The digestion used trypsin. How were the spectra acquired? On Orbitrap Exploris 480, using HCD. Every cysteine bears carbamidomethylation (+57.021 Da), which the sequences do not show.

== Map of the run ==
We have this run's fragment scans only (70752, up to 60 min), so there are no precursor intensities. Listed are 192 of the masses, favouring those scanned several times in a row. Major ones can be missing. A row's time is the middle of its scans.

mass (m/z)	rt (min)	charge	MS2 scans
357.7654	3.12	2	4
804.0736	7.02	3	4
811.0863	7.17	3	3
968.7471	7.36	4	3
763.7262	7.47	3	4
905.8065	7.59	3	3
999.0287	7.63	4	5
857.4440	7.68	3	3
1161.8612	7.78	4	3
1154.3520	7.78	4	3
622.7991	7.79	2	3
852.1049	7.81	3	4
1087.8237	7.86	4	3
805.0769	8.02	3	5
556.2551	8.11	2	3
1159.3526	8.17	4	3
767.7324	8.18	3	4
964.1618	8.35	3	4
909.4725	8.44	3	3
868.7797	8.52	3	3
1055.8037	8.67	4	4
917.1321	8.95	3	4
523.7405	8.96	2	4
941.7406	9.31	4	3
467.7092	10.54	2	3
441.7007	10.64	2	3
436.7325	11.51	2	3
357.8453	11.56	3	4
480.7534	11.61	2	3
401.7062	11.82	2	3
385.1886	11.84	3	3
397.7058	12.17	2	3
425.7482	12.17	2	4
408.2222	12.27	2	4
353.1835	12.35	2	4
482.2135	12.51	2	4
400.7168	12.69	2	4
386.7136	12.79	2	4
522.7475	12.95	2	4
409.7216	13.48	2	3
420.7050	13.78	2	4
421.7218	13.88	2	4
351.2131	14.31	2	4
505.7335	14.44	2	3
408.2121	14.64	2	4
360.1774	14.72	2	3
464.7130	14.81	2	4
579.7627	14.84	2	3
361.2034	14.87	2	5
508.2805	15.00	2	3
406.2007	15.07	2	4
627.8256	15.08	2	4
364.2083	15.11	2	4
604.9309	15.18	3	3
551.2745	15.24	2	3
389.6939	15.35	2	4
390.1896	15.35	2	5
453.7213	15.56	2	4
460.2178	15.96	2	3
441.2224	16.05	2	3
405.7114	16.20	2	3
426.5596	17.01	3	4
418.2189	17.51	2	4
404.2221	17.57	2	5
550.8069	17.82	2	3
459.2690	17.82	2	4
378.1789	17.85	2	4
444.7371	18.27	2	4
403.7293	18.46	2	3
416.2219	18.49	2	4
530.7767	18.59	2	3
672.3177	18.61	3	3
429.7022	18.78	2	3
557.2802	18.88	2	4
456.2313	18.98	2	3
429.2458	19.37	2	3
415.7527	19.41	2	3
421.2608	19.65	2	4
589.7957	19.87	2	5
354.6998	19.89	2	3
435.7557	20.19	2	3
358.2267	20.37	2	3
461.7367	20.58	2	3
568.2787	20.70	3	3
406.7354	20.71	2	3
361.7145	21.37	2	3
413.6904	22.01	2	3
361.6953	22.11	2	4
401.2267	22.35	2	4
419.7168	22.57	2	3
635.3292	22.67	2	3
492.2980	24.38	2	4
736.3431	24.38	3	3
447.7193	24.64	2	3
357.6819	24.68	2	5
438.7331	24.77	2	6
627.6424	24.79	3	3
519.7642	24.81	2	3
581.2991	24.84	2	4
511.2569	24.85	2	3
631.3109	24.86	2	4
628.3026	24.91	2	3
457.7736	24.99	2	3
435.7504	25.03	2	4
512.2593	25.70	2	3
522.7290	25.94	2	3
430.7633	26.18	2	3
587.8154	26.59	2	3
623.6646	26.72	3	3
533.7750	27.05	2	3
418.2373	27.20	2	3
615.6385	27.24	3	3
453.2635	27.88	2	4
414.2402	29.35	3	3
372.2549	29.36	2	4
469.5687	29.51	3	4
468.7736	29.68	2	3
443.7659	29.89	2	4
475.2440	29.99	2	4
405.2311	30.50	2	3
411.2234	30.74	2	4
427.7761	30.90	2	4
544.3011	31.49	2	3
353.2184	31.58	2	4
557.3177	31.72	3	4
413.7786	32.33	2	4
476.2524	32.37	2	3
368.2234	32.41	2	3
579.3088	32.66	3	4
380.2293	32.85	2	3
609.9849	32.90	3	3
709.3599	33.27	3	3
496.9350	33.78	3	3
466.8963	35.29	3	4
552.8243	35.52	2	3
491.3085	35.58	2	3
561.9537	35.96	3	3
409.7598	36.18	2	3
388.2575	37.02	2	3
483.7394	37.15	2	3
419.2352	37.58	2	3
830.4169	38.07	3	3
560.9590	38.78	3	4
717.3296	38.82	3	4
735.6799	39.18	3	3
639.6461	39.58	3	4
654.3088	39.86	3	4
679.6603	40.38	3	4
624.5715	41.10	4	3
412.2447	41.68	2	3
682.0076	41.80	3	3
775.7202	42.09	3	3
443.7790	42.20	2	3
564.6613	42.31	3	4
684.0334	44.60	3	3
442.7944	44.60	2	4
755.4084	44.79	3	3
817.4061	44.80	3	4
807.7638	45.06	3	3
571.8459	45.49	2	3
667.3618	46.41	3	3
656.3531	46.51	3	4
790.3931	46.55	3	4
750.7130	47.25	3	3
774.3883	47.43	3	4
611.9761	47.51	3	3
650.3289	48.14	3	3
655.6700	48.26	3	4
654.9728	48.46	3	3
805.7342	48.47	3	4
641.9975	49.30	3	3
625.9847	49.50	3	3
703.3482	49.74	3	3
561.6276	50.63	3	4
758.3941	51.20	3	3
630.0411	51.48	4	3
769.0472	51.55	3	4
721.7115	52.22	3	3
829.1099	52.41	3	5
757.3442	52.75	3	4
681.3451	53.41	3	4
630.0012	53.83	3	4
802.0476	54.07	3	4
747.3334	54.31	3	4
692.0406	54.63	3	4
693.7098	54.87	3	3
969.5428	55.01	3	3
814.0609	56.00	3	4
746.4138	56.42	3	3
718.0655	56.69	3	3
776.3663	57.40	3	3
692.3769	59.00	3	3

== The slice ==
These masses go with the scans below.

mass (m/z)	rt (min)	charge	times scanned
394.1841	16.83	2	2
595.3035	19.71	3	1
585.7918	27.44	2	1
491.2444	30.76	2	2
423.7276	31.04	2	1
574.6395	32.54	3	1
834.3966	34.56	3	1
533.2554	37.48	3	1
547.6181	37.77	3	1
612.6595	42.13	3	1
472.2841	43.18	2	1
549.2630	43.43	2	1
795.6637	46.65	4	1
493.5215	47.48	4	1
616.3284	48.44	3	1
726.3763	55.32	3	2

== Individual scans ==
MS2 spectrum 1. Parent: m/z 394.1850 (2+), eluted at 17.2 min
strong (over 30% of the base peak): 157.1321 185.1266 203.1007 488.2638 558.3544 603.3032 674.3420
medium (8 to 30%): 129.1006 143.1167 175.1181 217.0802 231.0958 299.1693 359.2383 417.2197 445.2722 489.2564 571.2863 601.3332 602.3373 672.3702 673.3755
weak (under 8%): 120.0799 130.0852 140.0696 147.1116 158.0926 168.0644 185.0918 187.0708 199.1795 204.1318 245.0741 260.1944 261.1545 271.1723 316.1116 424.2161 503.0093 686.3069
Ranking:
* TDFYGGK	90%
Fragment assignments: [(120.0799, "imm F"), (129.1006, "y1-H2O+"), (130.0852, "y1-NH3+"), (147.1116, "y1+"), (204.1318, "y2+"), (217.0802, "b2+"), (261.1545, "y3+"), (424.2161, "y4+"), (571.2863, "y5+"), (686.3069, "y6+")]

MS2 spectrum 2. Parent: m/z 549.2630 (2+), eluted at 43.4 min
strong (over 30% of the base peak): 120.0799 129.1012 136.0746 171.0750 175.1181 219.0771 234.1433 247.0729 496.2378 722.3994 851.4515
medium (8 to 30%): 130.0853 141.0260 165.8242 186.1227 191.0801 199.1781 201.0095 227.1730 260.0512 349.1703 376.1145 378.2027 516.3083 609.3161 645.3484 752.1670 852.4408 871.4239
Ranking:
* DMELLFDSK	99%
Fragment assignments: [(120.0799, "imm F"), (129.1012, "y1-H2O+"), (130.0853, "y1-NH3+"), (199.1781, "internal LL-CO"), (219.0771, "a2+"), (227.1730, "internal LL"), (234.1433, "y2+"), (247.0729, "b2+"), (349.1703, "y3+"), (376.1145, "b3+"), (496.2378, "y4+"), (609.3161, "y5+"), (722.3994, "y6+"), (851.4515, "y7+")]

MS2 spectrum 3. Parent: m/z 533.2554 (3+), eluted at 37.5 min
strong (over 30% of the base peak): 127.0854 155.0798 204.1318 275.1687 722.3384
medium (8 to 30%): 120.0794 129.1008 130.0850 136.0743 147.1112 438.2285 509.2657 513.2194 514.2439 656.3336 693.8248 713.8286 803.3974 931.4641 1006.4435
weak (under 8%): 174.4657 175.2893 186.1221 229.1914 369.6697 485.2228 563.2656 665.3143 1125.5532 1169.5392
Ranking:
* GPGGGFGHQFFAYAGK	99%
Fragment assignments: [(120.0794, "imm F"), (127.0854, "a2+"), (129.1008, "y1-H2O+"), (130.0850, "y1-NH3+"), (136.0743, "imm Y"), (147.1112, "y1+"), (155.0798, "b2+"), (186.1221, "y2-H2O+"), (204.1318, "y2+"), (275.1687, "y3+"), (438.2285, "y4+"), (509.2657, "y5+"), (514.2439, "y15+++"), (563.2656, "y10++"), (656.3336, "y6+"), (665.3143, "y12++"), (693.8248, "y13++"), (713.8286, "y14-NH3++"), (722.3384, "y14++"), (803.3974, "y7+"), (931.4641, "y8+")]

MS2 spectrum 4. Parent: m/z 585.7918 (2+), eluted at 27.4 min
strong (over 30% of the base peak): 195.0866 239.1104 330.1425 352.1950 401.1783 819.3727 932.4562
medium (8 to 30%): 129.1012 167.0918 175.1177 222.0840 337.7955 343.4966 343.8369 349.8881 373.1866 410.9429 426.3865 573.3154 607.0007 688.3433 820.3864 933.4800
Ranking:
* THLMDAMPVR	99%
Fragment assignments: [(175.1177, "y1+"), (239.1104, "b2+"), (352.1950, "b3+"), (573.3154, "y5+"), (688.3433, "y6+"), (819.3727, "y7+"), (932.4562, "y8+")]

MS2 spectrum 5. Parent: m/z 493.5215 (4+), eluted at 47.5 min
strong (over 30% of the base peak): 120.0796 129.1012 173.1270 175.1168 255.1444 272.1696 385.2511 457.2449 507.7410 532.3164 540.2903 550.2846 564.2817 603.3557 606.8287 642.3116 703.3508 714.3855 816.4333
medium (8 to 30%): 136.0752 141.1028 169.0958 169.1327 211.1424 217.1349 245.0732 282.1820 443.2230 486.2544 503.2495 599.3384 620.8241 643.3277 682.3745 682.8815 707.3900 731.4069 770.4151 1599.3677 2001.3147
Ranking:
* ERDQIKDEIIQAFLPR	99%
Fragment assignments: [(120.0796, "imm F"), (175.1168, "y1+"), (211.1424, "internal LP"), (245.0732, "internal DE"), (255.1444, "y2-NH3+"), (272.1696, "y2+"), (385.2511, "y3+"), (443.2230, "b7++"), (486.2544, "internal IKDE"), (507.7410, "b8++"), (532.3164, "y4+"), (564.2817, "b9++"), (603.3557, "y5+"), (620.8241, "b10++"), (642.3116, "b5+"), (714.3855, "y6-NH3+"), (731.4069, "y6+"), (770.4151, "b6+")]

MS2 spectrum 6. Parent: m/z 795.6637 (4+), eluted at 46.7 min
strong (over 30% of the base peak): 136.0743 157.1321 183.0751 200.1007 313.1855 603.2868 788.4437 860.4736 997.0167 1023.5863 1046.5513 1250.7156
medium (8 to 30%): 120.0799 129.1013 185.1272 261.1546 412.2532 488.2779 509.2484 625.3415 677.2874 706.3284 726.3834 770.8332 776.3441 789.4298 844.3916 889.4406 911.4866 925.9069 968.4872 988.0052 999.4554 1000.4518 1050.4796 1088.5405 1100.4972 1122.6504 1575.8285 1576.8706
Ranking:
* AQIVADYQQAVGDTGSPEVQVALLTHNINK	99%
Fragment assignments: [(129.1013, "y1-H2O+"), (136.0743, "imm Y"), (157.1321, "internal AL-CO"), (183.0751, "b2-NH3+"), (185.1272, "internal AL"), (200.1007, "b2+"), (261.1546, "y2+"), (313.1855, "b3+"), (412.2532, "b4+"), (488.2779, "y4+"), (625.3415, "y5+"), (726.3834, "y6+"), (788.4437, "y14++"), (860.4736, "y16++"), (889.4406, "b8+"), (988.0052, "y19-H2O++"), (997.0167, "y19++"), (1023.5863, "y9+"), (1046.5513, "y20++"), (1088.5405, "b10+"), (1122.6504, "y10+"), (1250.7156, "y11+")]

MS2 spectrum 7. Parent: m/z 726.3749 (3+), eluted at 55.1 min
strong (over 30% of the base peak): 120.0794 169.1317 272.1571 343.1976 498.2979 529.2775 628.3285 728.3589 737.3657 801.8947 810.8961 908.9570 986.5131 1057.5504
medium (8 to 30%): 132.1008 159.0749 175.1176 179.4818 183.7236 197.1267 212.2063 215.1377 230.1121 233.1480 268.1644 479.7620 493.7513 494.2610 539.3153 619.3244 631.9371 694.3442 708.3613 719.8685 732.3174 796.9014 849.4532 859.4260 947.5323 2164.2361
Ranking:
* RLIDFGFHAPTMSFPVAGTL	99%
Fragment assignments: [(120.0794, "imm F"), (132.1008, "y1+"), (159.0749, "internal GT"), (169.1317, "internal PV-CO"), (197.1267, "internal PV"), (215.1377, "y2-H2O+"), (230.1121, "internal AGT"), (233.1480, "y2+"), (268.1644, "internal PVA"), (272.1571, "y3-H2O+"), (343.1976, "y4-H2O+"), (498.2979, "b4+"), (529.2775, "b9++"), (539.3153, "y6-H2O+"), (619.3244, "b11-H2O++"), (628.3285, "b11++"), (728.3589, "b13-H2O++"), (737.3657, "b13++"), (801.8947, "b14-H2O++"), (810.8961, "b14++"), (849.4532, "b7+"), (859.4260, "b15++"), (908.9570, "b16++"), (986.5131, "b8+"), (1057.5504, "b9+")]

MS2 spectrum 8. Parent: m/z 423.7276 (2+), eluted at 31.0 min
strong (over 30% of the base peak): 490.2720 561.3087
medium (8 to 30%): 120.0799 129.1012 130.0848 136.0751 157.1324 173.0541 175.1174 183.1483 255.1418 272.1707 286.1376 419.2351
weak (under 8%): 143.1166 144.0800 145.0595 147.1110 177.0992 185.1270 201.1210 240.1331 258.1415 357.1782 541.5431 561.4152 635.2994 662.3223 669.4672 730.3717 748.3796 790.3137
Ranking:
* DGIAAFPR	50%
* DGLAAFPR	50%
I/L variants: identical fragment masses.
Fragment assignments, assuming the first: [(120.0799, "imm F"), (145.0595, "a2+"), (157.1324, "internal IA-CO"), (173.0541, "b2+"), (175.1174, "y1+"), (185.1270, "internal IA"), (255.1418, "y2-NH3+"), (258.1415, "a3+"), (272.1707, "y2+"), (286.1376, "b3+"), (357.1782, "b4+"), (419.2351, "y3+"), (490.2720, "y4+"), (561.3087, "y5+")]

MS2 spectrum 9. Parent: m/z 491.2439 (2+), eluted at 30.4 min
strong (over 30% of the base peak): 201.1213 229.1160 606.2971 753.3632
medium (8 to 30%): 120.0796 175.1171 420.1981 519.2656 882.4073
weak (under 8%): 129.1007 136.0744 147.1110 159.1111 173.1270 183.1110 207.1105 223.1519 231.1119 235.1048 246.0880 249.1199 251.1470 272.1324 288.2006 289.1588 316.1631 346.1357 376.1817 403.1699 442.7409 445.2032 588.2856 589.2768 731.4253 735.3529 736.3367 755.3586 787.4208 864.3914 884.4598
Ranking:
* VEFSVMNR	99%
Fragment assignments: [(120.0796, "imm F"), (175.1171, "y1+"), (201.1213, "a2+"), (207.1105, "internal FS-CO"), (229.1160, "b2+"), (231.1119, "internal VM"), (235.1048, "internal FS"), (246.0880, "internal MN"), (272.1324, "y2-NH3+"), (289.1588, "y2+"), (376.1817, "b3+"), (403.1699, "y3-NH3+"), (420.1981, "y3+"), (445.2032, "b4-H2O+"), (519.2656, "y4+"), (588.2856, "y5-H2O+"), (606.2971, "y5+"), (735.3529, "y6-H2O+"), (736.3367, "y6-NH3+"), (753.3632, "y6+"), (864.3914, "y7-H2O+"), (882.4073, "y7+")]

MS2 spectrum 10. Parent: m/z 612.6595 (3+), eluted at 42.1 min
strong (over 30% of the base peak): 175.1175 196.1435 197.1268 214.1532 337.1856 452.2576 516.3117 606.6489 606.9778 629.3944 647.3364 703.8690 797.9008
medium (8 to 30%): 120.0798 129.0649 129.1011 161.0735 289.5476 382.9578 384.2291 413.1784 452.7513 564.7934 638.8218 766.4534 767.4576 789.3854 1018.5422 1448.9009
Ranking:
* QIGMIFQDHHLLLDR	99%
Fragment assignments: [(120.0798, "imm F"), (175.1175, "y1+"), (214.1532, "a2+"), (413.1784, "b4-NH3+"), (452.2576, "y7++"), (516.3117, "y4+"), (564.7934, "y9-H2O++"), (606.6489, "parent-H2O+++"), (606.9778, "parent-NH3+++"), (629.3944, "y5+"), (638.8218, "y10-NH3++"), (647.3364, "y10++"), (703.8690, "y11++"), (766.4534, "y6+"), (789.3854, "y13-NH3++"), (797.9008, "y13++"), (1018.5422, "y8+")]

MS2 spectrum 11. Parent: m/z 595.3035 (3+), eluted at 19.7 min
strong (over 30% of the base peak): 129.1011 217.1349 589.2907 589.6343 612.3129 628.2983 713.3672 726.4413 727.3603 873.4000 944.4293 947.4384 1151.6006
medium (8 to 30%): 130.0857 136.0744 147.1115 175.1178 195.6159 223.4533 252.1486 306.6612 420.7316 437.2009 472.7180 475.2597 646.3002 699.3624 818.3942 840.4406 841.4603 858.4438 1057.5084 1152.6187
Ranking:
* RDEGGLVIACTHTQAR	90%
Fragment assignments: [(175.1178, "y1+"), (306.6612, "y5++"), (420.7316, "b8++"), (437.2009, "y7++"), (472.7180, "y8++"), (475.2597, "y4+"), (589.2907, "parent-H2O+++"), (612.3129, "y5+"), (628.2983, "b6+"), (646.3002, "b12-H2O++"), (713.3672, "y6+"), (727.3603, "b7+"), (840.4406, "b8+"), (873.4000, "y7+"), (944.4293, "y8+"), (1057.5084, "y9+")]

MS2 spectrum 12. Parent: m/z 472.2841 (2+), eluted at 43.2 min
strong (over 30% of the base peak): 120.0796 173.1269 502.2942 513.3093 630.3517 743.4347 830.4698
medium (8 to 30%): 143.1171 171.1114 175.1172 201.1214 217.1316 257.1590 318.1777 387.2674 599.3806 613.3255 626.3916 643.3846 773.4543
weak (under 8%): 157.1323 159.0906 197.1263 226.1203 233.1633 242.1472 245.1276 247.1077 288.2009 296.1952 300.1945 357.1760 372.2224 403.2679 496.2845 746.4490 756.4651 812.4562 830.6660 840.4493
Ranking:
* LSLQDVLR	99%
Fragment assignments: [(173.1269, "a2+"), (175.1172, "y1+"), (201.1214, "b2+"), (242.1472, "internal LQ"), (288.2009, "y2+"), (296.1952, "b3-H2O+"), (357.1760, "internal LQD"), (372.2224, "y6++"), (387.2674, "y3+"), (502.2942, "y4+"), (613.3255, "y5-NH3+"), (630.3517, "y5+"), (743.4347, "y6+"), (812.4562, "y7-H2O+"), (830.4698, "y7+")]

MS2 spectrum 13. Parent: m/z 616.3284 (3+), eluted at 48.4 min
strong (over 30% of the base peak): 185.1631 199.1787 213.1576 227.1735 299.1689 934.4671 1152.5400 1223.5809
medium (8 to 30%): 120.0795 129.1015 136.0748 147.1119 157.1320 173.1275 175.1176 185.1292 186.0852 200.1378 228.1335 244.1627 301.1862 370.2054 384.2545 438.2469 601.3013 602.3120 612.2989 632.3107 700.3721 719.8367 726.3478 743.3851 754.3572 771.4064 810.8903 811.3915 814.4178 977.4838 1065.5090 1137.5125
Ranking:
* VLLANIASMYAVYHGPK	90%
Fragment assignments: [(129.1015, "y1-H2O+"), (136.0748, "imm Y"), (147.1119, "y1+"), (185.1631, "a2+"), (186.0852, "internal AN"), (199.1787, "internal LL-CO"), (200.1378, "internal NI-CO"), (213.1576, "b2+"), (227.1735, "internal LL"), (228.1335, "internal NI"), (244.1627, "y2+"), (299.1689, "internal LAN"), (301.1862, "y3+"), (370.2054, "internal ANIA"), (438.2469, "y4+"), (601.3013, "y5+"), (612.2989, "y11++"), (700.3721, "y6+"), (771.4064, "y7+"), (934.4671, "y8+"), (1065.5090, "y9+"), (1152.5400, "y10+"), (1223.5809, "y11+")]

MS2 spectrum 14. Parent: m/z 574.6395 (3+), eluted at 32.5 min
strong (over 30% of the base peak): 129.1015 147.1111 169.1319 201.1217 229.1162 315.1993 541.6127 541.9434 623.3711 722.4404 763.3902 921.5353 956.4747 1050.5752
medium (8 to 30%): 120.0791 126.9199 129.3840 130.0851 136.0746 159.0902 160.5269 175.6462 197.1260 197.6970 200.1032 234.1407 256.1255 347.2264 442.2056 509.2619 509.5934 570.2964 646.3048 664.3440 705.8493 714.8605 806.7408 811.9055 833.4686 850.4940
Ranking:
* VPPTGWKPEGWTAPAK	90%
Fragment assignments: [(129.1015, "y1-H2O+"), (130.0851, "y1-NH3+"), (147.1111, "y1+"), (159.0902, "imm W"), (169.1319, "a2+"), (197.1260, "b2+"), (201.1217, "y2-NH3+"), (256.1255, "internal PTG"), (315.1993, "y3+"), (442.2056, "internal PTGW"), (509.2619, "y14+++"), (509.5934, "y14+++ isotope"), (541.6127, "y15+++"), (541.9434, "y15+++ isotope"), (570.2964, "internal PTGWK"), (664.3440, "y12++"), (705.8493, "y13-H2O++"), (714.8605, "y13++"), (763.3902, "y14++"), (811.9055, "y15++"), (956.4747, "y9+")]
Probable co-eluting peptide: VEAQVYILSK, charge 2, m/z 575.33; its peaks: b2+ 229.1162, y2+ 234.1407, y3+ 347.2264, y5+ 623.3711, y6+ 722.4404, y7+ 850.4940, y8+ 921.5353, y9+ 1050.5752

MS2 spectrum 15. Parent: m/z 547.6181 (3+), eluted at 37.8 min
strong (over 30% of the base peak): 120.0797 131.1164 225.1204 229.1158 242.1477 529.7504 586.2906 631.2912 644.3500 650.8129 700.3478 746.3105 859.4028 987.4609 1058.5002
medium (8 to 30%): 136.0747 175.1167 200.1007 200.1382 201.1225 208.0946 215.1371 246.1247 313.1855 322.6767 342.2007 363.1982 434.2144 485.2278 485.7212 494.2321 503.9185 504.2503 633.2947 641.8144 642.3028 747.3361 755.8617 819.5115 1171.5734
Ranking:
* LQVELAQLDHMSTR	99%
Fragment assignments: [(175.1167, "y1+"), (200.1007, "internal AQ"), (201.1225, "internal VE-CO"), (225.1204, "b2-NH3+"), (229.1158, "internal VE"), (242.1477, "b2+"), (313.1855, "internal LAQ"), (342.2007, "internal VEL"), (363.1982, "y3+"), (434.2144, "y11+++"), (485.2278, "y8-H2O++"), (485.7212, "y8-NH3++"), (494.2321, "y4+"), (529.7504, "y9++"), (586.2906, "y10++"), (631.2912, "y5+"), (641.8144, "y11-H2O++"), (642.3028, "y11-NH3++"), (650.8129, "y11++"), (700.3478, "y12++"), (746.3105, "y6+"), (755.8617, "y13-NH3++"), (859.4028, "y7+"), (987.4609, "y8+"), (1058.5002, "y9+"), (1171.5734, "y10+")]

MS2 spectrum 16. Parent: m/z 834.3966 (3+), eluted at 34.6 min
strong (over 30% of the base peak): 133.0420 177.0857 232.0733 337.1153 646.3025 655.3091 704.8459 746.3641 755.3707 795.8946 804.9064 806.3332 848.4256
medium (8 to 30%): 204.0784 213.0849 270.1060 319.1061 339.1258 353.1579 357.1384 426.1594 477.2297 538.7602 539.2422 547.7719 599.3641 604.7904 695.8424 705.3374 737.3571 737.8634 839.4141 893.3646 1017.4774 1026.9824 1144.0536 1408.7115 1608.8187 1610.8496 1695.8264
Ranking:
* TNHIGHTGYLNTVTVSPDGSLCAS	90%
Fragment assignments: [(133.0420, "imm C(cam)"), (177.0857, "y2+"), (204.0784, "internal CA-CO"), (213.0849, "internal PD"), (232.0733, "internal CA"), (270.1060, "internal PDG"), (319.1061, "y3-H2O+"), (337.1153, "y3+"), (353.1579, "b3+"), (357.1384, "internal SPDG"), (538.7602, "b10-H2O++"), (547.7719, "b10++"), (604.7904, "b11++"), (646.3025, "b12-H2O++"), (655.3091, "b12++"), (695.8424, "b13-H2O++"), (704.8459, "b13++"), (746.3641, "b14-H2O++"), (755.3707, "b14++"), (795.8946, "b15-H2O++"), (804.9064, "b15++"), (806.3332, "y8+"), (839.4141, "b16-H2O++"), (848.4256, "b16++"), (893.3646, "y9+"), (1017.4774, "b20-H2O++"), (1408.7115, "b13+"), (1608.8187, "b15+"), (1695.8264, "b16+")]

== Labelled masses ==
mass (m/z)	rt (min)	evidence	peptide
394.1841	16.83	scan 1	TDFYGGK
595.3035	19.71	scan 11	RDEGGLVIACTHTQAR
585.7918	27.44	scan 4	THLMDAMPVR
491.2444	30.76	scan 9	VEFSVMNR
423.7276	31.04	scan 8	DGIAAFPR (I or L uncertain)
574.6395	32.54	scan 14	VPPTGWKPEGWTAPAK
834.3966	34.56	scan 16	TNHIGHTGYLNTVTVSPDGSLCAS
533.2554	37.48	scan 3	GPGGGFGHQFFAYAGK
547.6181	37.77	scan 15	LQVELAQLDHMSTR
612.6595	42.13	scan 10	QIGMIFQDHHLLLDR
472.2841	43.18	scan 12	LSLQDVLR
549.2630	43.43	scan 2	DMELLFDSK
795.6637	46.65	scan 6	AQIVADYQQAVGDTGSPEVQVALLTHNINK
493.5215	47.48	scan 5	ERDQIKDEIIQAFLPR
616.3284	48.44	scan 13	VLLANIASMYAVYHGPK
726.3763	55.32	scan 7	RLIDFGFHAPTMSFPVAGTL